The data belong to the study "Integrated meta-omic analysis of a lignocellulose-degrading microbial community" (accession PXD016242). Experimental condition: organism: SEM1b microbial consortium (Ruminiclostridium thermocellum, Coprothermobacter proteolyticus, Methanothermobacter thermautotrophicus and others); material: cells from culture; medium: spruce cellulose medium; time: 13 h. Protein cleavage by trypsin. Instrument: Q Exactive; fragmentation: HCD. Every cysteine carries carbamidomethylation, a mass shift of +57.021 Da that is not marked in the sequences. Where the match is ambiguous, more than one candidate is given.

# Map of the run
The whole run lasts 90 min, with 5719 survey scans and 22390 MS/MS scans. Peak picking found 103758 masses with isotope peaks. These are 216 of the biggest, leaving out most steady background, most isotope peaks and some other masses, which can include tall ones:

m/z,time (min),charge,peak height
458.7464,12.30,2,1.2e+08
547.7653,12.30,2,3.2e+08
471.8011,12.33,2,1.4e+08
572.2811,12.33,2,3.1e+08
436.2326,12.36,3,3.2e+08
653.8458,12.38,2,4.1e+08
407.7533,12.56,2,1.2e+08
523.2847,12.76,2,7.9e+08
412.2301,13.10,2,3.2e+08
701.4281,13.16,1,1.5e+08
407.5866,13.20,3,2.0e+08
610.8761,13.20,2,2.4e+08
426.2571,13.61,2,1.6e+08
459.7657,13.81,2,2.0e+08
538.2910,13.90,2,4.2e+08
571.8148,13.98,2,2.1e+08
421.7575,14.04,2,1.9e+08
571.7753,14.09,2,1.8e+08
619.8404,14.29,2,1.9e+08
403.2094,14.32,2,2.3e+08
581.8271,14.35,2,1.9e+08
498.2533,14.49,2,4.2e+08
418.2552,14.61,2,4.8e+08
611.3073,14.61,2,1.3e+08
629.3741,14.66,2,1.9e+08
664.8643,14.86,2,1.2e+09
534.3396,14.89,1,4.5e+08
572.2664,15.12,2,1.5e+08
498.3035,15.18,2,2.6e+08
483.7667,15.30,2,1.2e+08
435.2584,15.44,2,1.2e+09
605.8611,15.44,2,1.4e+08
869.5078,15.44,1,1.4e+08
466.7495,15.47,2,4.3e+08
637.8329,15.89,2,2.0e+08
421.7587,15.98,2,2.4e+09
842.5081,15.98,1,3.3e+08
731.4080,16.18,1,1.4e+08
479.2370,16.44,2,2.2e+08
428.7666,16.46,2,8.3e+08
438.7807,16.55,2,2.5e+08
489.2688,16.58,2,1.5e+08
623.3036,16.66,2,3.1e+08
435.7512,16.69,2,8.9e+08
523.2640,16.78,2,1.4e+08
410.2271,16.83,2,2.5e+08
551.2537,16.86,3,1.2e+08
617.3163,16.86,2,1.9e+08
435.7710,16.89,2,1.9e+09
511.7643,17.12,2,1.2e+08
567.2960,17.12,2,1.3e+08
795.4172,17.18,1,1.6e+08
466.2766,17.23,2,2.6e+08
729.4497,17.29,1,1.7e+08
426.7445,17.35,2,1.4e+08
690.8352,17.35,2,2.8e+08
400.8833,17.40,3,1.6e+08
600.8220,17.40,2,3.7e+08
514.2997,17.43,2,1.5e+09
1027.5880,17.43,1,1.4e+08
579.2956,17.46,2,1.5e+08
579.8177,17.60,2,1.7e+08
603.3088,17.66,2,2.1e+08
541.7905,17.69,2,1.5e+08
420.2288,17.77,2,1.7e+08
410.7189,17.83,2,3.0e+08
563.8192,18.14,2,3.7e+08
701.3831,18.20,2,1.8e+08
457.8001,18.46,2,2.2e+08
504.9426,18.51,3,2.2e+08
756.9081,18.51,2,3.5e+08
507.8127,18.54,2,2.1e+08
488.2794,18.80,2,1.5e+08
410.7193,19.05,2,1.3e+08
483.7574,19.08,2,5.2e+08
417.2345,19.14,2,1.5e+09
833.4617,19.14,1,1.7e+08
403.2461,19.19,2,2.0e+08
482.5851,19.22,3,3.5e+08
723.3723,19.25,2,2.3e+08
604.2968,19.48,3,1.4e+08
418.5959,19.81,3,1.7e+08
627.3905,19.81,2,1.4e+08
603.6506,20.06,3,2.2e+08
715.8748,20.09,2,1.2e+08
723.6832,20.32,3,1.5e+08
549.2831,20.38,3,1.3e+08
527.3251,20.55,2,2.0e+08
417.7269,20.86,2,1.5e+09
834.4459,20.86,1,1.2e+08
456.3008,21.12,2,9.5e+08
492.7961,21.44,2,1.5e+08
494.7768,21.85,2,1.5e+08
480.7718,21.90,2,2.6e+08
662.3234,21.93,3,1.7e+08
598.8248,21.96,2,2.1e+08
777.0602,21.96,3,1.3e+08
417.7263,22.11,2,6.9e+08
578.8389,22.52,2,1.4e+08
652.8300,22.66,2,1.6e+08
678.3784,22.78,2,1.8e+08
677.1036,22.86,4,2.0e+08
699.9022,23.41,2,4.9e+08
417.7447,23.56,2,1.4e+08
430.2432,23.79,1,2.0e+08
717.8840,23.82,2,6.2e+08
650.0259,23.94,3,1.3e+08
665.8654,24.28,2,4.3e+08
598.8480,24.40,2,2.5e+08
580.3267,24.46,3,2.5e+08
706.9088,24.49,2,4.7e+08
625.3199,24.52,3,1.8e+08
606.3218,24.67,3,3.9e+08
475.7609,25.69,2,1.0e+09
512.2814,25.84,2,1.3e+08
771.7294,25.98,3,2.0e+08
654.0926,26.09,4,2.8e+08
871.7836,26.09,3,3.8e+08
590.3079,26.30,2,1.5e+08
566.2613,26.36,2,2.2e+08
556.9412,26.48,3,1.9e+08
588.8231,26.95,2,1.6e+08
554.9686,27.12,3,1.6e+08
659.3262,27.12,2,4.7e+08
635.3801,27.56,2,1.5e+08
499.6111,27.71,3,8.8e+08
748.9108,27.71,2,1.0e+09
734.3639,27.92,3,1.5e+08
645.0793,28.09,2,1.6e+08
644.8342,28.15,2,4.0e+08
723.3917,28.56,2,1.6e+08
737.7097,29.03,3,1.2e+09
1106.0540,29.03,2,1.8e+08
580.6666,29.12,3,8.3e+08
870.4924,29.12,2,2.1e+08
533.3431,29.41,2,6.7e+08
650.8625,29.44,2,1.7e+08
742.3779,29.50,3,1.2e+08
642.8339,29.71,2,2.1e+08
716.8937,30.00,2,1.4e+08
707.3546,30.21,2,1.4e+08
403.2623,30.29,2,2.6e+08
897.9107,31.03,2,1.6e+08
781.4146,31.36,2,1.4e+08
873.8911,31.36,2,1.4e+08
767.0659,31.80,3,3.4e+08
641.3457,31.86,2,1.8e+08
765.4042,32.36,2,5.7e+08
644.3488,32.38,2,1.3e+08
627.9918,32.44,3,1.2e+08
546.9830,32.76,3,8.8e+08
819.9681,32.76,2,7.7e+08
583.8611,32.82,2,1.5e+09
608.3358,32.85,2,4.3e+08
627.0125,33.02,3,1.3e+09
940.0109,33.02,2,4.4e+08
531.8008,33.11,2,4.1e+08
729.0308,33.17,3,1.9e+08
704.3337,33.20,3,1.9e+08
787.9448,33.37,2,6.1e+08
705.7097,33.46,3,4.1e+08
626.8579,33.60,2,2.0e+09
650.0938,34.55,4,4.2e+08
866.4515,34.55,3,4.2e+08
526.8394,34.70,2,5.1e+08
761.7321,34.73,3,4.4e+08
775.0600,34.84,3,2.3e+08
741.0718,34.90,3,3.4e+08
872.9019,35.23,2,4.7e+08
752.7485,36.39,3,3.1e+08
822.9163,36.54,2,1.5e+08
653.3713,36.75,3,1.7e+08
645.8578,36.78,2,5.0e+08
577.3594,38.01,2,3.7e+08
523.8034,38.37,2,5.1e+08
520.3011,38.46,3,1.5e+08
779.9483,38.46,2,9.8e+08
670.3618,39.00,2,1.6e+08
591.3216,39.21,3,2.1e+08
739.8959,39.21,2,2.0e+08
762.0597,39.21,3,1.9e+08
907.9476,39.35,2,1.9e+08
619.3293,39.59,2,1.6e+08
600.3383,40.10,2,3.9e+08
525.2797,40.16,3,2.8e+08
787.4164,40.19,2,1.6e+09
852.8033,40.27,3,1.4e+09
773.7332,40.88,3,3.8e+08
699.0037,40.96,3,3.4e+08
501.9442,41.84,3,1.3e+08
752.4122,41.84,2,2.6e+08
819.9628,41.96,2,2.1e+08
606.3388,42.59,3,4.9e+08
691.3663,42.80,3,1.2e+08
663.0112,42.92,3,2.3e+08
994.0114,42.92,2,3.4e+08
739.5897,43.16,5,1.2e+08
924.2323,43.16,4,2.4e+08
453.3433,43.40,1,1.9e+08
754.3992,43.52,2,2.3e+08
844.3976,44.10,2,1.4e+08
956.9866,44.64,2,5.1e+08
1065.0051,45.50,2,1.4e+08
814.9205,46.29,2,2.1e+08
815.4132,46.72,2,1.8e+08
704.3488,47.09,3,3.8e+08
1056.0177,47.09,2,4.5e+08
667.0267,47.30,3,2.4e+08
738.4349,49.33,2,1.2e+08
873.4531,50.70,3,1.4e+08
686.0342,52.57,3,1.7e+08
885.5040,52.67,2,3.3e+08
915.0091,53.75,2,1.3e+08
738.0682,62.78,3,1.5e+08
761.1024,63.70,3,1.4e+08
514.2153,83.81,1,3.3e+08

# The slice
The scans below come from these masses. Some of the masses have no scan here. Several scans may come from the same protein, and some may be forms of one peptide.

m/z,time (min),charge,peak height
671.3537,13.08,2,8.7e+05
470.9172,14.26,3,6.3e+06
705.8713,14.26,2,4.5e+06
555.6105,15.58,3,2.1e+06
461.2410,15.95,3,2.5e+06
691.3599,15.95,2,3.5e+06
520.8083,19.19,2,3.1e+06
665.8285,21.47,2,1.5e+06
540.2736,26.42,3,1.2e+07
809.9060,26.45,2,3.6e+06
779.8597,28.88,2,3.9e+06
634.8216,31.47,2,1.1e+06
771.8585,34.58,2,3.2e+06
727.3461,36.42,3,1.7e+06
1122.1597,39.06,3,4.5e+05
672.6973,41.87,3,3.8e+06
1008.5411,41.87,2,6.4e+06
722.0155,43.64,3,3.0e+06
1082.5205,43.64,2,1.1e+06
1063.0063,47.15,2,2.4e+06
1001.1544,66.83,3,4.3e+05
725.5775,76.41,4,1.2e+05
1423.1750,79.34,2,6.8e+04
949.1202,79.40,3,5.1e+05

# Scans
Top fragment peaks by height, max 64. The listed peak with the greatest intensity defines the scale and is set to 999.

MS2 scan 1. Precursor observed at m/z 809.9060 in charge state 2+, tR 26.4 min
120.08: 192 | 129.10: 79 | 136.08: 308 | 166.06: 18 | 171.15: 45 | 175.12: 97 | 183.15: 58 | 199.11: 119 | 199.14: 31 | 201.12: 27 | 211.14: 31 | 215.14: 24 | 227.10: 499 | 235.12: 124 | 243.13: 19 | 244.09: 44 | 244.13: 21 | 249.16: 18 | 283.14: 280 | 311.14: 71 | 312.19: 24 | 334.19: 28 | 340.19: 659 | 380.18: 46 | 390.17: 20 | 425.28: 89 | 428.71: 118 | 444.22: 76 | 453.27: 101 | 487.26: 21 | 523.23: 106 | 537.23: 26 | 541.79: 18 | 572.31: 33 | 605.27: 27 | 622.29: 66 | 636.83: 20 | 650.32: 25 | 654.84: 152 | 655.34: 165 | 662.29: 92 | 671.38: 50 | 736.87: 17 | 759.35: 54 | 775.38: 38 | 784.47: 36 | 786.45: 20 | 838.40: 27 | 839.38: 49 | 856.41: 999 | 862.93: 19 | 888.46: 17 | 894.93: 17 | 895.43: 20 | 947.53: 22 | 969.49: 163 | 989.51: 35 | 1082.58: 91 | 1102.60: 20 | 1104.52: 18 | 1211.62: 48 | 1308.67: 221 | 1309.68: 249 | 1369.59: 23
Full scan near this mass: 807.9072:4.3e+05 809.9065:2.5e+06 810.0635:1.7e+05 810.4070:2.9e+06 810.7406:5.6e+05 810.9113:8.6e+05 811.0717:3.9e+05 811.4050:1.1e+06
Explained peaks:
120.08: imm F
136.08: imm Y
175.12: y1
183.15: internal-LP-CO
199.11: internal-PE-CO
211.14: internal-LP
215.14: internal-EL-CO
227.10: internal-PE
235.12: internal-PH
243.13: internal-EL
283.14: a2
311.14: b2
334.19: internal-PHV
340.19: internal-PEL
380.18: y6^2+
390.17: internal-YPE
428.71: y7^2+
453.27: internal-PELL
523.23: y4
537.23: b4
541.79: y9^2+
605.27: y5-NH3
622.29: y5
650.32: b5
654.84: y11^2+
655.34: y11^2+ isotope
759.35: y6
838.40: y7-H2O
839.38: y7-NH3
856.41: y7
969.49: y8
1082.58: y9
1211.62: y10
1308.67: y11
1309.68: y11 isotope
Proposed sequence: FYPELLPHVSTCR
Estimated confidence: 0.99
From: Hydrogenase, Fe-only (Cthe_0430, A3DCI9, Acetivibrio thermocellus)

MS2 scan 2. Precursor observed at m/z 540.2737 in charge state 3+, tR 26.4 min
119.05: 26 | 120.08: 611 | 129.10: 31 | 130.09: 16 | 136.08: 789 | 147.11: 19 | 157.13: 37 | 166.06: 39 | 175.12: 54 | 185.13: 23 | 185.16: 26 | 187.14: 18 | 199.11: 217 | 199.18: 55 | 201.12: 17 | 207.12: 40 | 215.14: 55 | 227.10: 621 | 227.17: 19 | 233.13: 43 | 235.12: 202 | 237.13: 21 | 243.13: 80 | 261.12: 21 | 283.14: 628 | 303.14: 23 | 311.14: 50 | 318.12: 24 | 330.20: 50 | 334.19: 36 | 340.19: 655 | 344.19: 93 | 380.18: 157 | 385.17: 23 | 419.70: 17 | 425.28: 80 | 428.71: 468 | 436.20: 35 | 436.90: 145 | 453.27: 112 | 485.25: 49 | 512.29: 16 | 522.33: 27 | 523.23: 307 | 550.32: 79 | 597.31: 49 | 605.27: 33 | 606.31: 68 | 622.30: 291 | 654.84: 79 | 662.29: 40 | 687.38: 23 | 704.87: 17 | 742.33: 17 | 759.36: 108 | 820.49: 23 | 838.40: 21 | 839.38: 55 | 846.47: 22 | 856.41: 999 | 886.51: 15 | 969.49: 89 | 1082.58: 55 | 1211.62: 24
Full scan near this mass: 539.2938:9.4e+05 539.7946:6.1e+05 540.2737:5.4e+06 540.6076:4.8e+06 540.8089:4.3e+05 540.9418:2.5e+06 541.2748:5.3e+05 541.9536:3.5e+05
Same neutral mass as scan 1, in a different charge state and at about the same time. Shared peaks include scan 1's y6, y6^2+, y7, y7^2+, y8, y9, y10 and y11^2+.
Explained peaks:
120.08: imm F
136.08: imm Y
175.12: y1
199.11: internal-PE-CO
199.18: internal-LL-CO
207.12: internal-PH-CO
215.14: internal-EL-CO
227.10: internal-PE
227.17: internal-LL
233.13: internal-YP-CO
235.12: internal-PH
237.13: internal-HV
243.13: internal-EL
261.12: internal-YP
283.14: a2
303.14: y5-NH3^2+
311.14: b2
318.12: y2-NH3
334.19: internal-PHV
340.19: internal-PEL
380.18: y6^2+
419.70: y7-H2O^2+
428.71: y7^2+
436.20: y3
436.90: y11^3+
453.27: internal-PELL
485.25: y8^2+
523.23: y4
550.32: internal-PELLP
597.31: y10-H2O^2+
605.27: y5-NH3
606.31: y10^2+
622.30: y5
654.84: y11^2+
687.38: internal-PELLPH
742.33: y6-NH3
759.36: y6
838.40: y7-H2O
839.38: y7-NH3
856.41: y7
969.49: y8
1082.58: y9
1211.62: y10
Proposed sequence: FYPELLPHVSTCR
Estimated confidence: 0.99
From: Hydrogenase, Fe-only (Cthe_0430, A3DCI9, Acetivibrio thermocellus)

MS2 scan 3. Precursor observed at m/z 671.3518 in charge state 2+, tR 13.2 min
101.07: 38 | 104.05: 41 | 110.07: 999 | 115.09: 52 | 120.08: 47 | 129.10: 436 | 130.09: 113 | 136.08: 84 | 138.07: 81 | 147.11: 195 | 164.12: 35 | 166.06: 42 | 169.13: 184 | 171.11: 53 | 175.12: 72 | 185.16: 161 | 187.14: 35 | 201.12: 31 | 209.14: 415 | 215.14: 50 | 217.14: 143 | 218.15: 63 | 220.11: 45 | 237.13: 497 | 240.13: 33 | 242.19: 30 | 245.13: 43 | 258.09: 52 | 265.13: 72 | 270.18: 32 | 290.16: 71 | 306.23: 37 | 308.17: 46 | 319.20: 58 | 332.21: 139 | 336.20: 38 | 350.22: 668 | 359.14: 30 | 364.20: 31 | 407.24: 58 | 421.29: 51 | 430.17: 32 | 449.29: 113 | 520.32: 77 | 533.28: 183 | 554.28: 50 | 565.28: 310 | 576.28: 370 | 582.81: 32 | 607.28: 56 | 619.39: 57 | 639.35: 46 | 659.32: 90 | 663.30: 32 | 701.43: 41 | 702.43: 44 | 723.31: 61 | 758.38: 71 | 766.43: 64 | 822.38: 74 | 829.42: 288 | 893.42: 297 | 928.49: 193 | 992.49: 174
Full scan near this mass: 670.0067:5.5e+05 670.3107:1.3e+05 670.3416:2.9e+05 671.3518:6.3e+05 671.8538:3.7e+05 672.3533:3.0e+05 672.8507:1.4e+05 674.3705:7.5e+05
Explained peaks:
104.05: imm M
110.07: imm H
129.10: y1-H2O
130.09: y1-NH3
147.11: y1
171.11: internal-VA
185.16: a2
201.12: y2-NH3
209.14: internal-VH-CO
218.15: y2
237.13: internal-VH
258.09: internal-PC
270.18: internal-VAV
308.17: internal-HVA
319.20: y3
332.21: b3-H2O
336.20: internal-VHV
350.22: b3
359.14: internal-PCT
407.24: internal-VHVA
421.29: a4
430.17: internal-PCTA
449.29: b4
520.32: b5
533.28: y10-CH4SO^2+
565.28: y10^2+
576.28: y5
619.39: b6
639.35: precursor-CH4SO^2+
659.32: y6-CH4SO
702.43: b7-CH4SO
723.31: y6
758.38: y7-CH4SO
766.43: b7
822.38: y7
829.42: y8-CH4SO
893.42: y8
928.49: y9-CH4SO
992.49: y9
Proposed sequence: LVHVAVM[Oxidation]PCTAK
Estimated confidence: 0.99
From: Hydrogenase, Fe-only (Cthe_0430, A3DCI9, Acetivibrio thermocellus)

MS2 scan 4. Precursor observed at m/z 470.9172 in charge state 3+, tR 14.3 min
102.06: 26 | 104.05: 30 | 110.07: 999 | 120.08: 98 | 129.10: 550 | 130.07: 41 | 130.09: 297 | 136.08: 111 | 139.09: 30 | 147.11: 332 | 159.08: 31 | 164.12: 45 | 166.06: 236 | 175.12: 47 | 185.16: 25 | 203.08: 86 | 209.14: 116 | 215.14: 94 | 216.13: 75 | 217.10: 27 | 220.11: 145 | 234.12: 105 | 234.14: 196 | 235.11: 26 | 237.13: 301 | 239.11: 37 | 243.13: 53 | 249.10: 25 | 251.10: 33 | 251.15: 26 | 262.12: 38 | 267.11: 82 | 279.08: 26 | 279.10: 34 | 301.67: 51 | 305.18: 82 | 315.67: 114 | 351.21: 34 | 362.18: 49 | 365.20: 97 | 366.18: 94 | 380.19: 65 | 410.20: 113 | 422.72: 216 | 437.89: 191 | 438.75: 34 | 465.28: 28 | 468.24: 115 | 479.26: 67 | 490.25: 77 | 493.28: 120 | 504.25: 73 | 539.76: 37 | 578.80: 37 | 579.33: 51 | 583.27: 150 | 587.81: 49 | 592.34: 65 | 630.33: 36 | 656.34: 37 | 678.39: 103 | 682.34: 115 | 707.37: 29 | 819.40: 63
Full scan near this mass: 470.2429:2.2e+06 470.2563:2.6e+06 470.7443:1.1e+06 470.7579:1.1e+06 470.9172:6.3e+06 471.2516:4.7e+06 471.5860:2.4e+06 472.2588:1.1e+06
Explained peaks:
102.06: imm E
110.07: imm H
129.10: y1-H2O
130.09: y1-NH3
136.08: imm Y
147.11: y1
159.08: internal-AS
209.14: a2
215.14: internal-EL-CO
216.13: y2-H2O
234.14: y2
235.11: internal-YA
237.13: b2
239.11: internal-HE-CO
243.13: internal-EL
249.10: internal-HE-H2O
251.10: internal-DY-CO
251.15: internal-LH
267.11: internal-HE
279.10: internal-DY
305.18: y3
362.18: internal-HEL-H2O
365.20: b6^2+
366.18: b3
380.19: internal-HEL
410.20: y7^2+
437.89: y11^3+
468.24: y4
479.26: b4
493.28: internal-HELL
578.80: y10-H2O^2+
583.27: y5
587.81: y10^2+
592.34: b5
656.34: y11^2+
682.34: y6
819.40: y7
Proposed sequence: VHELLHVDYASK
Estimated confidence: 0.99
From: Hydrogenase, Fe-only (Cthe_0430, A3DCI9, Acetivibrio thermocellus)

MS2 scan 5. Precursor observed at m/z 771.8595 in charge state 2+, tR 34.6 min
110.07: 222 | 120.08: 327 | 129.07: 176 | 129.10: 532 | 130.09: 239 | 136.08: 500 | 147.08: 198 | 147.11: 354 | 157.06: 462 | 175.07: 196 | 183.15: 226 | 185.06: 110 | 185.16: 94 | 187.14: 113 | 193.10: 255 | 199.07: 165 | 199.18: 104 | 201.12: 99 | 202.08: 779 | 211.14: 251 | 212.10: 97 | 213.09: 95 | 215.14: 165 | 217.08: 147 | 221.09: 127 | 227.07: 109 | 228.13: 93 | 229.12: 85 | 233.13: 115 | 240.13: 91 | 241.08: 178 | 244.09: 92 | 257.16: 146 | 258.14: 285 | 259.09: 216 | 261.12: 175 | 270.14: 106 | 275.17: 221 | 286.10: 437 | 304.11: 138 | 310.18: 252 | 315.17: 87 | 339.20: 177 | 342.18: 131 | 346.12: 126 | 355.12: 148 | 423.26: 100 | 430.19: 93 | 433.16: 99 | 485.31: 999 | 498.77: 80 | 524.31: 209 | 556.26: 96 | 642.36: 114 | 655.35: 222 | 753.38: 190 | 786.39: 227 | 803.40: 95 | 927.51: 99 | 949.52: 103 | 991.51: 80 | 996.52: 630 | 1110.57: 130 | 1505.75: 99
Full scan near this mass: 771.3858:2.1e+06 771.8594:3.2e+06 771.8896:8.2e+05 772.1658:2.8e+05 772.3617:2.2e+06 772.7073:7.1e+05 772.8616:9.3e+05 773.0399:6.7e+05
Explained peaks:
129.10: y1-H2O
130.09: y1-NH3
136.08: imm Y
147.08: a2
147.11: y1
157.06: b2-H2O
175.07: b2
286.10: b3-H2O
304.11: b3
310.18: y2
342.18: internal-PLM
346.12: internal-SEE
423.26: y3
433.16: b4
498.77: y8^2+
524.31: y4
655.35: y5
786.39: y6
996.52: y8
1110.57: y9
Proposed sequence: SSEENPLMMTLYK
Estimated confidence: 0.99
From: Hydrogenase, Fe-only (Cthe_0430, A3DCI9, Acetivibrio thermocellus)

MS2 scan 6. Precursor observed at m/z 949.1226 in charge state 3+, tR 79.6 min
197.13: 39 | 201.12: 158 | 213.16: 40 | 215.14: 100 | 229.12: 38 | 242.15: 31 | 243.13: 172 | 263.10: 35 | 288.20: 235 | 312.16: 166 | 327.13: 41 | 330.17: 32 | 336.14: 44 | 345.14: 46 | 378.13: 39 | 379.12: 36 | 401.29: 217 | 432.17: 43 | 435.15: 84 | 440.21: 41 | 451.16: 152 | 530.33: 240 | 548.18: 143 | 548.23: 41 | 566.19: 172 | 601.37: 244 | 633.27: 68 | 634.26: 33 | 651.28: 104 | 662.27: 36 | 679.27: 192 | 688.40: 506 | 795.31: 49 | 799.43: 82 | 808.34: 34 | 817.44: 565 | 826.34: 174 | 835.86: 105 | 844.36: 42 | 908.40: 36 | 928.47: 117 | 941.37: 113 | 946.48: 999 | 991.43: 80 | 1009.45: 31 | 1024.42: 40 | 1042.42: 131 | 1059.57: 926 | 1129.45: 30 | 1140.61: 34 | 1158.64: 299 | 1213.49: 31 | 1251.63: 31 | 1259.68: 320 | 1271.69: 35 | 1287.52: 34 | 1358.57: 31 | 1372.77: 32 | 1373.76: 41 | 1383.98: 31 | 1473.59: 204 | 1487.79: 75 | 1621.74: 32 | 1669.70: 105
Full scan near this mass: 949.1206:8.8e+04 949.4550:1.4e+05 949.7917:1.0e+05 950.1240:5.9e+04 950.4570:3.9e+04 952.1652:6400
Explained peaks:
197.13: internal-LT-H2O
201.12: internal-TV
213.16: internal-VL
215.14: internal-LT
229.12: internal-DI
243.13: internal-LE
263.10: internal-FD
288.20: y2
312.16: internal-DLT-H2O
330.17: internal-DLT
336.14: b3
345.14: internal-TGAD
378.13: internal-FDD
401.29: y3
435.15: internal-GFDD
451.16: b4
530.33: y4
548.18: b5-H2O
566.19: b5
601.37: y5
651.28: a6
679.27: b6
688.40: y6
799.43: y7-H2O
808.34: b7-H2O
817.44: y7
826.34: b7
928.47: y8-H2O
941.37: b8
946.48: y8
1042.42: b9
1059.57: y9
1129.45: b10
1158.64: y10
1259.68: y11
1287.52: b12
1372.77: y12
1473.59: b14
1487.79: y13
1669.70: b16-H2O
Proposed sequence: MGFDDIFDTSTGADLTVLEESAELLR
Estimated confidence: 0.99
From: Hydrogenase, Fe-only (Cthe_0430, A3DCI9, Acetivibrio thermocellus)

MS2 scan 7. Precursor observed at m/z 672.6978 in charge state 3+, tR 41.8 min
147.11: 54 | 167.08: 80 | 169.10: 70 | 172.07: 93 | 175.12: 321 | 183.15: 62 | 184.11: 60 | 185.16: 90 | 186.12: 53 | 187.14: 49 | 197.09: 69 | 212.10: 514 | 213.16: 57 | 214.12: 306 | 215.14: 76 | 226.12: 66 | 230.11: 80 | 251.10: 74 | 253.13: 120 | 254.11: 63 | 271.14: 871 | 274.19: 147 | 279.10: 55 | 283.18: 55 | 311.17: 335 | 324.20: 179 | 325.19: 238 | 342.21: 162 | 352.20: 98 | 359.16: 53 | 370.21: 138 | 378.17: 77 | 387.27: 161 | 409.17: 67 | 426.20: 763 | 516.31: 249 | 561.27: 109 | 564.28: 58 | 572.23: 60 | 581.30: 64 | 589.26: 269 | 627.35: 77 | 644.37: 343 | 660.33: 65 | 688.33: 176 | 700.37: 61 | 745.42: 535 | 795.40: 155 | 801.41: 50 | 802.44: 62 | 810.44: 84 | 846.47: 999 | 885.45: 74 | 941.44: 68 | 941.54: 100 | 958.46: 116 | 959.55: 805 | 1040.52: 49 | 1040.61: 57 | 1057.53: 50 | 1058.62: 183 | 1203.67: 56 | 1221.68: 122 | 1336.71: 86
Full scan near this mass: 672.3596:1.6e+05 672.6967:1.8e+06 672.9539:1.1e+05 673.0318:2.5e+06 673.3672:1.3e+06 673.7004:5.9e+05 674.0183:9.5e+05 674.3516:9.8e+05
Explained peaks:
172.07: internal-NG
175.12: y1
184.11: internal-PN-CO
185.16: internal-VL-CO
186.12: a2
187.14: internal-LT-CO
197.09: b2-NH3
212.10: internal-PN
213.16: internal-VL
214.12: b2
215.14: internal-LT
230.11: internal-TQ
251.10: internal-DY-CO
253.13: b3-H2O
254.11: b3-NH3
271.14: b3
274.19: y2
279.10: internal-DY
311.17: internal-VPN
342.21: a4
352.20: b4-H2O
359.16: internal-TQE
370.21: b4
378.17: internal-VDY
387.27: y3
426.20: internal-PNVD
516.31: y4
564.28: b6-NH3
581.30: b6
589.26: internal-PNVDY
627.35: y5-NH3
644.37: y5
688.33: internal-PNVDYV
745.42: y6
795.40: b8
846.47: y7
941.44: b9-NH3
941.54: y8-H2O
958.46: b9
959.55: y8
1040.61: y9-H2O
1057.53: b10
1058.62: y9
1203.67: y10-H2O
1221.68: y10
1336.71: y11
Proposed sequence: VNGVPNVDYVLTTQELVR
Estimated confidence: 0.99
From: Hydrogenase, Fe-only (Cthe_0430, A3DCI9, Acetivibrio thermocellus)

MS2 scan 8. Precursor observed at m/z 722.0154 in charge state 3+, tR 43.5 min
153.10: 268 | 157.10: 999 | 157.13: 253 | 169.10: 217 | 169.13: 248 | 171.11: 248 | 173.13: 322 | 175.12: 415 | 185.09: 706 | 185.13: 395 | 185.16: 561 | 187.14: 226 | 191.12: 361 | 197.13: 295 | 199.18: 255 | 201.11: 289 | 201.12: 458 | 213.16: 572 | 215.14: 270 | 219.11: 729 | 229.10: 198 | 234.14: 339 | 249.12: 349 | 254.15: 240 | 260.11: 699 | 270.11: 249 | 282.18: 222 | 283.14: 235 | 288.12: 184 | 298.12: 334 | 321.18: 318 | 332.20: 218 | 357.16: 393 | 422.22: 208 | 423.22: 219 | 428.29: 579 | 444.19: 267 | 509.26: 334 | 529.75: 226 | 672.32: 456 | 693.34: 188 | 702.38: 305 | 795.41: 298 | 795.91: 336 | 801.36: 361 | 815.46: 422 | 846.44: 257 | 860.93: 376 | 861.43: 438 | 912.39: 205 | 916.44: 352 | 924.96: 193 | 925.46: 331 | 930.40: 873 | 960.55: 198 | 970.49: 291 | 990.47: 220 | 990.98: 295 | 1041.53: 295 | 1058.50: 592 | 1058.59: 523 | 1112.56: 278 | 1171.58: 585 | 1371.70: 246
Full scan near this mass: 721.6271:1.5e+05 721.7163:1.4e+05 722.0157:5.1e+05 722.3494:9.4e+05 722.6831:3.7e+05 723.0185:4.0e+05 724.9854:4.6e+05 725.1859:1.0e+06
Explained peaks:
157.10: a2
185.09: b2
234.14: y2
298.12: b3-H2O
321.18: y3
357.16: internal-PMQ
422.22: y4
444.19: b4
509.26: y5
529.75: y9^2+
672.32: y6
795.41: y14^2+
795.91: y14^2+ isotope
801.36: y7
860.93: y15^2+
861.43: y15^2+ isotope
912.39: y8-H2O
916.44: y16-NH3^2+
924.96: y16^2+
925.46: y16^2+ isotope
930.40: y8
990.47: y17^2+
990.98: y17^2+ isotope
1058.50: y9
1171.58: y10
1371.70: y12
Proposed sequence: SPMQMFASIIKEEYSTSSK
Estimated confidence: 0.99
From: Hydrogenase, Fe-only (Cthe_0430, A3DCI9, Acetivibrio thermocellus)

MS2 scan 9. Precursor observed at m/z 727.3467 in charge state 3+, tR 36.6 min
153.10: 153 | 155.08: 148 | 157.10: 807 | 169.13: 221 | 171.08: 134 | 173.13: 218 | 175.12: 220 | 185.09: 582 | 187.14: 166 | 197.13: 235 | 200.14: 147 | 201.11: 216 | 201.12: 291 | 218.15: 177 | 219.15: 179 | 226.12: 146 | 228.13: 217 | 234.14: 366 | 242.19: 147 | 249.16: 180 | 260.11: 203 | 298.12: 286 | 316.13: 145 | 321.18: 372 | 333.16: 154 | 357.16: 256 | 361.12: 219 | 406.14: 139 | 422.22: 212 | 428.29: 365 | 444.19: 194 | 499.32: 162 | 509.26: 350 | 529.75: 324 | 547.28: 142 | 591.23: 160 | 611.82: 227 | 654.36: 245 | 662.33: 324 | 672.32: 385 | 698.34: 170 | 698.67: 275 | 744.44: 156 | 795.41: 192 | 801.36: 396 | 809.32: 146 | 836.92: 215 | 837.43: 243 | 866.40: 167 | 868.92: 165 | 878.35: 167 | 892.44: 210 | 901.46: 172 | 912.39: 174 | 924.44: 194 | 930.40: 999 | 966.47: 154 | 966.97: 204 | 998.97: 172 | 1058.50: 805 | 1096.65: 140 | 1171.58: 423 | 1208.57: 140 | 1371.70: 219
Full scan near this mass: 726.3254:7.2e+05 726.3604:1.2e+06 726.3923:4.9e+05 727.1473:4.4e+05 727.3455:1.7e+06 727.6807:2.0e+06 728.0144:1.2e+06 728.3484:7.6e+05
Compared with scan 8, this peptide measures about 15.99 Da heavier. The peaks in common include that scan's y6, y7, y8, y9, y9^2+, y10, y12 and y14^2+. Moved by the same mass, divided by the ion's charge: that scan's y15^2+ to 868.92.
Explained peaks:
157.10: a2
173.13: internal-SI-CO
185.09: b2
201.12: internal-SI
234.14: y2
242.19: internal-IK
260.11: internal-MQ
298.12: b3-H2O
316.13: b3
321.18: y3
357.16: internal-PMQ
422.22: y4
444.19: b4
509.26: y5
529.75: y9^2+
591.23: b5
672.32: y6
698.34: y18^3+
698.67: y18^3+ isotope
795.41: y14^2+
801.36: y7
836.92: y15-CH4SO^2+
837.43: y15-CH4SO^2+ isotope
868.92: y15^2+
878.35: b8-H2O
912.39: y8-H2O
924.44: y16-NH3^2+
930.40: y8
1058.50: y9
1171.58: y10
1371.70: y12
Proposed sequence: SPMQM[Oxidation]FASIIKEEYSTSSK
Estimated confidence: 0.99
From: Hydrogenase, Fe-only (Cthe_0430, A3DCI9, Acetivibrio thermocellus)

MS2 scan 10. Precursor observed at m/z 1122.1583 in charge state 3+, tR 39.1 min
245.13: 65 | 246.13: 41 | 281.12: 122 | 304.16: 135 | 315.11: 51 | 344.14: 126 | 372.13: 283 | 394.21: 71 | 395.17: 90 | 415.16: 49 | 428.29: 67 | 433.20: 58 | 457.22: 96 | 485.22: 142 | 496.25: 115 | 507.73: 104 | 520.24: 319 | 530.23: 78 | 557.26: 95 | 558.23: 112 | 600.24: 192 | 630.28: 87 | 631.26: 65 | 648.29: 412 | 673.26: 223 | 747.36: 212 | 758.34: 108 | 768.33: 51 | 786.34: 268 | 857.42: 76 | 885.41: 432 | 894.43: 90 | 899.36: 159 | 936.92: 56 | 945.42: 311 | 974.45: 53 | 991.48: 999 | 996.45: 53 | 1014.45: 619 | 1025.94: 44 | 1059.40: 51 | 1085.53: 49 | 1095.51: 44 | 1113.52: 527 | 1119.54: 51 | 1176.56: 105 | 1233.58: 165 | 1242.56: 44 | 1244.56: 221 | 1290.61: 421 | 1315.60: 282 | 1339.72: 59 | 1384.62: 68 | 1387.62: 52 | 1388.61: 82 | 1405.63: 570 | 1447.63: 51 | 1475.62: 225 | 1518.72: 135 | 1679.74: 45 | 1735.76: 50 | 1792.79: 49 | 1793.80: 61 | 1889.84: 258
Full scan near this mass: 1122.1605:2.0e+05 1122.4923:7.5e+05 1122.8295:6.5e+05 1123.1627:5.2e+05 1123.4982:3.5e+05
Explained peaks:
245.13: internal-PF
304.16: y2
315.11: internal-CPG
372.13: internal-CPGG
395.17: b4
433.20: y3
485.22: internal-PGGCI
496.25: y8^2+
507.73: b9^2+
520.24: y4
530.23: a5
557.26: b10^2+
558.23: b5
600.24: internal-PGGCIN[Deamidated]
630.28: y5-H2O
631.26: y5-NH3
648.29: y5
673.26: b6
747.36: y6
758.34: a7
768.33: b7-H2O
786.34: b7
857.42: a8
885.41: b8
894.43: y7
936.92: y18-NH3^2+
945.42: y18^2+
974.45: y8-NH3
991.48: y8
996.45: b9-H2O
1014.45: b9
1085.53: a10
1095.51: b10-H2O
1113.52: b10
1119.54: y9
1176.56: y10
1233.58: y11
1244.56: b11
1290.61: y12
1315.60: b12
1387.62: y13-H2O
1388.61: y13-NH3
1405.63: y13
1447.63: a13
1475.62: b13
1518.72: y14
1735.76: y16
1792.79: y17
1793.80: y17 isotope
1889.84: y18
Proposed sequence: AGEHYDLVEVMACPGGCIN[Deamidated]GGGQPFVQSEER
Estimated confidence: 0.99
From: Hydrogenase, Fe-only (Cthe_0430, A3DCI9, Acetivibrio thermocellus)

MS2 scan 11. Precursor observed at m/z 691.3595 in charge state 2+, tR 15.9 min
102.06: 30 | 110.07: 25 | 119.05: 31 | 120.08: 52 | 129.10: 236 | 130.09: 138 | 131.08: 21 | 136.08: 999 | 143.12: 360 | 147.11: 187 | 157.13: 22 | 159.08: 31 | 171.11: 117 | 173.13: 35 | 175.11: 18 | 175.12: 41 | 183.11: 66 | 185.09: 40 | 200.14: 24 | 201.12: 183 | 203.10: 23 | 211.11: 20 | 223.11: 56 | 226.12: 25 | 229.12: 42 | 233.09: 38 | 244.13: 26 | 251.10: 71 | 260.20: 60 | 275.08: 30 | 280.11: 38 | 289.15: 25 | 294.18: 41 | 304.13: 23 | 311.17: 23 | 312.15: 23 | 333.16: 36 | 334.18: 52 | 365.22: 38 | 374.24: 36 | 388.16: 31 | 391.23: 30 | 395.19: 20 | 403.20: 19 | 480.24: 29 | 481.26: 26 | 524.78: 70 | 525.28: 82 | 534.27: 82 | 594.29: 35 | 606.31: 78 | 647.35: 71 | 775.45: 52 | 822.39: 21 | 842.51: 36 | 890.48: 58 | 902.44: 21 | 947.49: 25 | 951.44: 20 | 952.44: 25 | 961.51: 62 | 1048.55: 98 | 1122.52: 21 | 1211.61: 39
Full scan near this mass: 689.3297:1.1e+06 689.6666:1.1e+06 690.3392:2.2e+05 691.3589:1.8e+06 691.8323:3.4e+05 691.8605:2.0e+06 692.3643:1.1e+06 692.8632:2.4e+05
Explained peaks:
129.10: y1-H2O
130.09: y1-NH3
131.08: internal-SA-CO
136.08: imm Y
143.12: a2
147.11: y1
159.08: internal-SA
171.11: b2
223.11: internal-YS-CO
233.09: internal-YS-H2O
244.13: internal-DK
251.10: internal-YS
260.20: y2
275.08: internal-CN
334.18: b3
374.24: y3
388.16: internal-LCN
403.20: b4-H2O
481.26: y8^2+
524.78: y9^2+
525.28: y9^2+ isotope
534.27: y4
606.31: y10^2+
647.35: y5
775.45: y6
890.48: y7
961.51: y8
1048.55: y9
1122.52: b10
1211.61: y10
Proposed sequence: GLYSADKLCNIK
Estimated confidence: 0.99
From: Hydrogenase, Fe-only (Cthe_0430, A3DCI9, Acetivibrio thermocellus)

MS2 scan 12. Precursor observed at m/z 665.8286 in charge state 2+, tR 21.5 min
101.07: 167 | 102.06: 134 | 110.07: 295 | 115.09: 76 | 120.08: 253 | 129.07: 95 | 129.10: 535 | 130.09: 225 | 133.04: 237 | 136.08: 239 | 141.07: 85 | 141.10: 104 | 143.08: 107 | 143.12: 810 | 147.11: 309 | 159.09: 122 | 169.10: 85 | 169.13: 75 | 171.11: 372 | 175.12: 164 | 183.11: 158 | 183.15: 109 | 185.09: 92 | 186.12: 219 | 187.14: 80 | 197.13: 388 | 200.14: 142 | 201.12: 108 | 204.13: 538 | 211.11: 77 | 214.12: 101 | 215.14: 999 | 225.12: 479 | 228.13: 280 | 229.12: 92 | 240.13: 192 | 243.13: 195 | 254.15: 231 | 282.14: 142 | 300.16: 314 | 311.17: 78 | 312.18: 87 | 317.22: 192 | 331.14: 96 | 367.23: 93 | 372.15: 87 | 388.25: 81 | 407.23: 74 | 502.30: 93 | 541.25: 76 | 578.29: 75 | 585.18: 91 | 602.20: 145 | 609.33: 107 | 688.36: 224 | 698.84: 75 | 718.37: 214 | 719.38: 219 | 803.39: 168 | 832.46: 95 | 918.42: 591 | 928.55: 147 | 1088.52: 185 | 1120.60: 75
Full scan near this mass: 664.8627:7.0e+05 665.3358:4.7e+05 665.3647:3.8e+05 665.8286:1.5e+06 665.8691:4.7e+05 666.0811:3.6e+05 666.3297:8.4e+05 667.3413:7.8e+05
Explained peaks:
102.06: a1
129.10: y1-H2O
130.09: y1-NH3
147.11: y1
186.12: y2-H2O
204.13: y2
215.14: a2
225.12: b2-H2O
243.13: b2
282.14: b3-H2O
300.16: b3
317.22: y3
372.15: internal-GENA
388.25: y4
502.30: y5
688.36: y7
803.39: y8
918.42: y9
1088.52: y11
Proposed sequence: ELGLN[Deamidated]DGENAIGK
Estimated confidence: 0.99
From: Hydrogenase, Fe-only (Cthe_0430, A3DCI9, Acetivibrio thermocellus)

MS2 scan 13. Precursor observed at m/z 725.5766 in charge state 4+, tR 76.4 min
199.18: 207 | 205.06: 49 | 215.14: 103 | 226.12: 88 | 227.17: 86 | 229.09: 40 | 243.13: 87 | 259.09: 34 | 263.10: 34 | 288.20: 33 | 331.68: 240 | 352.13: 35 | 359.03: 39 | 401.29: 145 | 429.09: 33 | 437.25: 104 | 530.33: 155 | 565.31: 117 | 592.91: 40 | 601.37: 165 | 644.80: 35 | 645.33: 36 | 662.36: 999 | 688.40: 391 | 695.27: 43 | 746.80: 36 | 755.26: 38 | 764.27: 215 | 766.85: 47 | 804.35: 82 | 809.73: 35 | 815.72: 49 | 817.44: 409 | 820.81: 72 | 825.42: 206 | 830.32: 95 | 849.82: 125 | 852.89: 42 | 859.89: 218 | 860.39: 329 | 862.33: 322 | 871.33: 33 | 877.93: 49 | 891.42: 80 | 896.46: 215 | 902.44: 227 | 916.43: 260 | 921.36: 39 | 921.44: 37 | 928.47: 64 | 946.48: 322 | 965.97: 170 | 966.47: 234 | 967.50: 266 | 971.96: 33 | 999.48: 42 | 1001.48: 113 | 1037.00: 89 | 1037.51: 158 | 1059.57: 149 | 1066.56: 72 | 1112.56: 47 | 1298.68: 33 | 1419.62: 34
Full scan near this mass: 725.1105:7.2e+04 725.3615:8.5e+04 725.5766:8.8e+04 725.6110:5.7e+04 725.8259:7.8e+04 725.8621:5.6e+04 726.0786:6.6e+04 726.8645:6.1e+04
Compared with scan 6, the neutral mass is about 53.93 Da heavier. Recurring here: scan 6's y2, y3, y4, y5, y6, y7, y8 and y9.
Explained peaks:
205.06: b2
288.20: y2
352.13: b3
401.29: y3
530.33: y4
601.37: y5
688.40: y6
695.27: b6
817.44: y7
877.93: y16^2+
921.44: y17^2+
928.47: y8-H2O
946.48: y8
971.96: y18^2+
1059.57: y9
Proposed sequence: M[Oxidation]GFDDIFDTSTGADLTVLEESAELLR + a calcium ion in place of two protons (+37.947 Da) (site open)
Estimated confidence: 0.90
From: Hydrogenase, Fe-only (Cthe_0430, A3DCI9, Acetivibrio thermocellus)

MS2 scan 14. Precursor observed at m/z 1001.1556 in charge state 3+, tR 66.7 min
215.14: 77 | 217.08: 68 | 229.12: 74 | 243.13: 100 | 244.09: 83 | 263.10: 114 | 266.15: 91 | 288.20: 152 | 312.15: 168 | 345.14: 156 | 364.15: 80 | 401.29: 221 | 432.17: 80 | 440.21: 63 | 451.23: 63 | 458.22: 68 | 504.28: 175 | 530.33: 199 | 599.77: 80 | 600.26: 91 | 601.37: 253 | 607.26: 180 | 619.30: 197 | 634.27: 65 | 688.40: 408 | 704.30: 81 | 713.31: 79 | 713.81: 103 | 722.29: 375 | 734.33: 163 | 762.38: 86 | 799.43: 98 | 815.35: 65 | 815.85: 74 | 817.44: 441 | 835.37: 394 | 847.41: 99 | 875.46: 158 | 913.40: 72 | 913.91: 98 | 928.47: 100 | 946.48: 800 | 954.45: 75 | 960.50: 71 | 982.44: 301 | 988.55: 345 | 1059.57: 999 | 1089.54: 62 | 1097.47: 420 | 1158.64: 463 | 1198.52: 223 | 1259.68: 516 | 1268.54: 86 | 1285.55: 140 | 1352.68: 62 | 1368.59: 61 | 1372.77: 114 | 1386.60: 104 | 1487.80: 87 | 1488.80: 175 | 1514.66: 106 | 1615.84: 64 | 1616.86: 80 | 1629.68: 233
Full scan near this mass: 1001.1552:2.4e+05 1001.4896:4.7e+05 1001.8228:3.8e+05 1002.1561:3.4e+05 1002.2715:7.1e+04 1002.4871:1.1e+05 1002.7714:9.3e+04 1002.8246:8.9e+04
Relative to scan 6, the neutral mass is about 156.10 Da heavier. Shared peaks include that scan's y6, y7, y8, y9, y10, y11, y12 and y13. Shifted by that mass: scan 6's b4 to 607.26 (b5 here), b5 to 722.29 (b6 here), b6 to 835.37 (b7 here), b7 to 982.44 (b8 here), b8 to 1097.47 (b9 here).
Explained peaks:
215.14: internal-LT
217.08: internal-DT
229.12: internal-DI
243.13: internal-LE
244.09: internal-GAD
263.10: internal-FD
288.20: y2
345.14: internal-TGAD
364.15: internal-FDT
401.29: y3
530.33: y4
599.77: b10^2+
600.26: b10^2+ isotope
601.37: y5
607.26: b5
634.27: b11-H2O^2+
688.40: y6
713.31: b13-H2O^2+
713.81: b13-H2O^2+ isotope
722.29: b6
799.43: y7-H2O
815.35: b15^2+
815.85: b15^2+ isotope
817.44: y7
835.37: b7
913.40: b17-H2O^2+
913.91: b17-NH3^2+
928.47: y8-H2O
946.48: y8
954.45: a8
982.44: b8
1059.57: y9
1097.47: b9
1158.64: y10
1198.52: b10
1259.68: y11
1285.55: b11
1368.59: b12-H2O
1372.77: y12
1386.60: b12
1487.80: y13
1514.66: b14
1615.84: y15
1629.68: b15
Proposed sequence: RMGFDDIFDTSTGADLTVLEESAELLR
Estimated confidence: 0.99
From: Hydrogenase, Fe-only (Cthe_0430, A3DCI9, Acetivibrio thermocellus)

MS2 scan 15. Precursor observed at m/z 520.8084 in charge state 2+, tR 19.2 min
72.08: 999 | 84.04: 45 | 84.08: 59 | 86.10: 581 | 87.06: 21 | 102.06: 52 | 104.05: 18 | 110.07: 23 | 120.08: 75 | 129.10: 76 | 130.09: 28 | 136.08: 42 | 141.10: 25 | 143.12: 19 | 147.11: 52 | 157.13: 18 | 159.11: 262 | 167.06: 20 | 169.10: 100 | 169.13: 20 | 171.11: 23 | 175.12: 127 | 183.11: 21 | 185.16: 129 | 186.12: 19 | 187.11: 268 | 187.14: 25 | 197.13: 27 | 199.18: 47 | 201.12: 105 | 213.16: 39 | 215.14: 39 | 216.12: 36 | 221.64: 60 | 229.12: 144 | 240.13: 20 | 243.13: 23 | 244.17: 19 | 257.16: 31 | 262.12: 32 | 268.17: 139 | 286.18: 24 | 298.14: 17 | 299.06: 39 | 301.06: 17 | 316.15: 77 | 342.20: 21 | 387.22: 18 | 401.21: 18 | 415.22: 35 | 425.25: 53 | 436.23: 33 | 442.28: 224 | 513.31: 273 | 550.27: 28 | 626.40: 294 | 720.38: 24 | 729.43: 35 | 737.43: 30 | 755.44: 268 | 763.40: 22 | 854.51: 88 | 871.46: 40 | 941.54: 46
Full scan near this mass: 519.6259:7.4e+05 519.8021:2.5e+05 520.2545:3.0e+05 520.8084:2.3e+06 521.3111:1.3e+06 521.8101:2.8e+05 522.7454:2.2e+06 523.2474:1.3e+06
Explained peaks:
72.08: imm V
86.10: imm L/I
143.12: internal-AV-CO
159.11: a2
169.10: b2-H2O
171.11: internal-AV
175.12: y1
187.11: b2
201.12: internal-VQ[Deamidated]-CO
215.14: internal-Q[Deamidated]I-CO
229.12: internal-VQ[Deamidated]
240.13: internal-APA
243.13: internal-Q[Deamidated]I
257.16: y5^2+
268.17: b3-H2O
286.18: b3
298.14: internal-SVQ[Deamidated]-H2O
316.15: internal-SVQ[Deamidated]
342.20: internal-VQ[Deamidated]I
387.22: a4
415.22: b4
425.25: y4-NH3
442.28: y4
513.31: y5
626.40: y6
755.44: y7
854.51: y8
941.54: y9
Proposed sequence: VSVQ[Deamidated]IAPAVR
Estimated confidence: 0.99
From: Hydrogenase, Fe-only (Cthe_0430, A3DCI9, Acetivibrio thermocellus)

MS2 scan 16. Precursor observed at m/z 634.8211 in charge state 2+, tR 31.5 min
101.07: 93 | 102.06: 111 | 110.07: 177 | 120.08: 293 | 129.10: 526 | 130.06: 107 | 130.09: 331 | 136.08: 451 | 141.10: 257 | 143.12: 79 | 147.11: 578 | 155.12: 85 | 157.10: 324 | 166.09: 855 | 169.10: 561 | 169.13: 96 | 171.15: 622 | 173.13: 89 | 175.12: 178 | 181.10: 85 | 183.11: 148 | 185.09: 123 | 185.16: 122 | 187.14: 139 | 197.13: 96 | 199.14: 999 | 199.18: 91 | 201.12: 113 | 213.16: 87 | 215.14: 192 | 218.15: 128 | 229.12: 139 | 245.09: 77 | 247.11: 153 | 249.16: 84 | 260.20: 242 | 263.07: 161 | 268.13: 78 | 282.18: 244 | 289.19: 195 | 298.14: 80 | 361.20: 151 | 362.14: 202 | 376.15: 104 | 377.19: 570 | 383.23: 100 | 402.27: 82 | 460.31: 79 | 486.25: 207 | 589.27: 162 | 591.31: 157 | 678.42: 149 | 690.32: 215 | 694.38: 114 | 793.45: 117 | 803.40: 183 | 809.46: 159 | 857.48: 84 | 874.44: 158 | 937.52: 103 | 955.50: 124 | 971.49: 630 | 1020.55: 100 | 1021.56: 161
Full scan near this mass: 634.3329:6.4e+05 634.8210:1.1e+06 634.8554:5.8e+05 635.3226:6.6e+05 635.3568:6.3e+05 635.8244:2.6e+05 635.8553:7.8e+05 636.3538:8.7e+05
Compared with scan 9, the neutral mass is about 911.39 Da lighter. Shared peaks include scan 9's b2. Shifted by that mass: that scan's y9 to 147.11 (y1 here), y10 to 260.20 (y2 here), y12 to 460.31 (y4 here).
Explained peaks:
101.07: imm Q
120.08: imm F
129.10: y1-H2O
130.09: y1-NH3
147.11: y1
157.10: a2
185.09: b2
260.20: y2
268.13: b3-CH4SO
460.31: y4
591.31: y10^2+
678.42: y6
809.46: y7
937.52: y8
1020.55: y9-CH4SO
Proposed sequence: SPM[Oxidation]QMFASIIK
Estimated confidence: 0.99
From: Hydrogenase, Fe-only (Cthe_0430, A3DCI9, Acetivibrio thermocellus)

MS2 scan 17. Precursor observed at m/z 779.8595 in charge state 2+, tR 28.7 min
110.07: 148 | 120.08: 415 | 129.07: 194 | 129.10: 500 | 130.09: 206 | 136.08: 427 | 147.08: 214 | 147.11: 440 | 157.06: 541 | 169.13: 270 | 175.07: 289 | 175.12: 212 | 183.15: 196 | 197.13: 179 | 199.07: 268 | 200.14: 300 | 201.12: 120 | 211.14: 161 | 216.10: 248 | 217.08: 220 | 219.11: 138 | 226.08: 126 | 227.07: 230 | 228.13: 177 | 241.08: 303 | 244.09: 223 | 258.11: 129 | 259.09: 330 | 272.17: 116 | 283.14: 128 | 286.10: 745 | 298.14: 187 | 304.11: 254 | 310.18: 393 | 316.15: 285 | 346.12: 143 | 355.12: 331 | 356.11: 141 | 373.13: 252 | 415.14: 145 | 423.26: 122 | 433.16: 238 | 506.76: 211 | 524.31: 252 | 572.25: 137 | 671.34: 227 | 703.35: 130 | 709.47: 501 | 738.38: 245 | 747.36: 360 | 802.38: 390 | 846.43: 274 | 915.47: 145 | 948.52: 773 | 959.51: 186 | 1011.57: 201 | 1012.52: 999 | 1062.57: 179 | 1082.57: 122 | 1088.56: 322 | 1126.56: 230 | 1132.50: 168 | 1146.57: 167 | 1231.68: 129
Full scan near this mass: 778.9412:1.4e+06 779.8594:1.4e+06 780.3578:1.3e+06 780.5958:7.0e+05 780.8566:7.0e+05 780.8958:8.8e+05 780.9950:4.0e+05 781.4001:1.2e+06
Compared with scan 5, the neutral mass is about 16.00 Da heavier. Shared peaks include scan 5's b2, b3, b4, y1, y2, y3 and y4. Shifted by that mass, divided by the ion's charge: scan 5's y5 to 671.34, y6 to 802.38, y8 to 1012.52, y8^2+ to 506.76, y9 to 1126.56.
Explained peaks:
129.10: y1-H2O
130.09: y1-NH3
136.08: imm Y
147.08: a2
147.11: y1
157.06: b2-H2O
175.07: b2
286.10: b3-H2O
304.11: b3
310.18: y2
346.12: internal-SEE
355.12: internal-EEN-H2O
373.13: internal-EEN
415.14: b4-H2O
423.26: y3
433.16: b4
506.76: y8^2+
524.31: y4
671.34: y5
703.35: internal-PLMM[Oxidation]TL
738.38: y6-CH4SO
802.38: y6
915.47: y7
948.52: y8-CH4SO
1012.52: y8
1062.57: y9-CH4SO
1126.56: y9
Proposed sequence: SSEENPLMM[Oxidation]TLYK
Estimated confidence: 0.98
From: Hydrogenase, Fe-only (Cthe_0430, A3DCI9, Acetivibrio thermocellus)

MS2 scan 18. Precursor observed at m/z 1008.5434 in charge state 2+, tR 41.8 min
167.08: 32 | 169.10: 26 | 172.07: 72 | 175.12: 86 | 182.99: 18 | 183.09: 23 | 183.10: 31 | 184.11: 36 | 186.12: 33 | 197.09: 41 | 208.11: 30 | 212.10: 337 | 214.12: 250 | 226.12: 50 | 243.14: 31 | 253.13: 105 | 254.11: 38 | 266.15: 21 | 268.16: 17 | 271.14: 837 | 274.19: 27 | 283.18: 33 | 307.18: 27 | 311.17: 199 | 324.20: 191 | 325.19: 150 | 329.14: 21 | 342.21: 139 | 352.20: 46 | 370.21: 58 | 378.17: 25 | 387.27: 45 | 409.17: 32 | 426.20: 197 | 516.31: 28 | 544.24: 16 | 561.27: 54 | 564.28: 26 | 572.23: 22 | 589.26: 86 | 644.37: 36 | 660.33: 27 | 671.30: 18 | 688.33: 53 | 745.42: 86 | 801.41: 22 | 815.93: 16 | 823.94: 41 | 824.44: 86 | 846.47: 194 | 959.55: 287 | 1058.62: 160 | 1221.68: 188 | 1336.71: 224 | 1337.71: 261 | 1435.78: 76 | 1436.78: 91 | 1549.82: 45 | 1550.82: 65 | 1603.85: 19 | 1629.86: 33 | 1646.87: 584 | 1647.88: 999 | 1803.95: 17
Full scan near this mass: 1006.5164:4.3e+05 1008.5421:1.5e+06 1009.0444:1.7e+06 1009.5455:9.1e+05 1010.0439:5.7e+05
The same neutral mass as scan 7, in a different charge state and at about the same time. Shared peaks include that scan's y4, y5, y6, y7, y8, y9, y10 and y11.
Explained peaks:
172.07: internal-NG
175.12: y1
184.11: internal-PN-CO
186.12: a2
197.09: b2-NH3
212.10: internal-PN
214.12: b2
243.14: a3
253.13: b3-H2O
254.11: b3-NH3
271.14: b3
274.19: y2
311.17: internal-VPN
329.14: internal-NVD
342.21: a4
352.20: b4-H2O
370.21: b4
378.17: internal-VDY
387.27: y3
426.20: internal-PNVD
516.31: y4
564.28: b6-NH3
589.26: internal-PNVDY
644.37: y5
688.33: internal-PNVDYV
745.42: y6
823.94: y14^2+
846.47: y7
959.55: y8
1058.62: y9
1221.68: y10
1336.71: y11
1337.71: y11 isotope
1435.78: y12
1436.78: y12 isotope
1549.82: y13
1550.82: y13 isotope
1629.86: y14-NH3
1646.87: y14
1647.88: y14 isotope
Proposed sequence: VNGVPNVDYVLTTQELVR
Estimated confidence: 0.99
From: Hydrogenase, Fe-only (Cthe_0430, A3DCI9, Acetivibrio thermocellus)

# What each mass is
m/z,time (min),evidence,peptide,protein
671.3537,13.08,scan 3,LVHVAVM[Oxidation]PCTAK,"Hydrogenase, Fe-only (A3DCI9)"
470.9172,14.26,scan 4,VHELLHVDYASK,"Hydrogenase, Fe-only (A3DCI9)"
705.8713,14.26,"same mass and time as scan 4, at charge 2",VHELLHVDYASK,"Hydrogenase, Fe-only (A3DCI9)"
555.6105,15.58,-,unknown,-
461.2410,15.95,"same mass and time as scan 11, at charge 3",GLYSADKLCNIK,"Hydrogenase, Fe-only (A3DCI9)"
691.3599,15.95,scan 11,GLYSADKLCNIK,"Hydrogenase, Fe-only (A3DCI9)"
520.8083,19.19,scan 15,VSVQ[Deamidated]IAPAVR,"Hydrogenase, Fe-only (A3DCI9)"
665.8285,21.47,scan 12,ELGLN[Deamidated]DGENAIGK,"Hydrogenase, Fe-only (A3DCI9)"
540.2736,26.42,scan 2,FYPELLPHVSTCR,"Hydrogenase, Fe-only (A3DCI9)"
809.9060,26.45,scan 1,FYPELLPHVSTCR,"Hydrogenase, Fe-only (A3DCI9)"
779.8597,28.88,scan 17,SSEENPLMM[Oxidation]TLYK,"Hydrogenase, Fe-only (A3DCI9)"
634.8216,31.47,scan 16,SPM[Oxidation]QMFASIIK,"Hydrogenase, Fe-only (A3DCI9)"
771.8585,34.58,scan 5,SSEENPLMMTLYK,"Hydrogenase, Fe-only (A3DCI9)"
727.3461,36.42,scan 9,SPMQM[Oxidation]FASIIKEEYSTSSK,"Hydrogenase, Fe-only (A3DCI9)"
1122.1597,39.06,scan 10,AGEHYDLVEVMACPGGCIN[Deamidated]GGGQPFVQSEER,"Hydrogenase, Fe-only (A3DCI9)"
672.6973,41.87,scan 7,VNGVPNVDYVLTTQELVR,"Hydrogenase, Fe-only (A3DCI9)"
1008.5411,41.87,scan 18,VNGVPNVDYVLTTQELVR,"Hydrogenase, Fe-only (A3DCI9)"
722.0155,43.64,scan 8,SPMQMFASIIKEEYSTSSK,"Hydrogenase, Fe-only (A3DCI9)"
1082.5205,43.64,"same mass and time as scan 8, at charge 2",SPMQMFASIIKEEYSTSSK,"Hydrogenase, Fe-only (A3DCI9)"
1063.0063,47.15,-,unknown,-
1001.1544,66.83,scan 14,RMGFDDIFDTSTGADLTVLEESAELLR,"Hydrogenase, Fe-only (A3DCI9)"
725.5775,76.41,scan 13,"M[Oxidation]GFDDIFDTSTGADLTVLEESAELLR and a calcium ion in place of two protons (+37.947 Da), position not fixed by the fragments","Hydrogenase, Fe-only (A3DCI9)"
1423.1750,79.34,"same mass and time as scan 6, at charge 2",MGFDDIFDTSTGADLTVLEESAELLR,"Hydrogenase, Fe-only (A3DCI9)"
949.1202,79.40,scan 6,MGFDDIFDTSTGADLTVLEESAELLR,"Hydrogenase, Fe-only (A3DCI9)"

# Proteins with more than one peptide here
- Scans 1, 2, 3, 4, 5, 6, 7, 8, 9, 10, 11, 12, 13, 14, 15, 16, 17 and 18: 13 peptides of Hydrogenase, Fe-only (Cthe_0430, A3DCI9, Acetivibrio thermocellus). These scans cover residues 226-235, 241-253, 260-286, 312-343, 345-356, 367-384, 484-514, 520-544 and 551-562 of its 566 residues.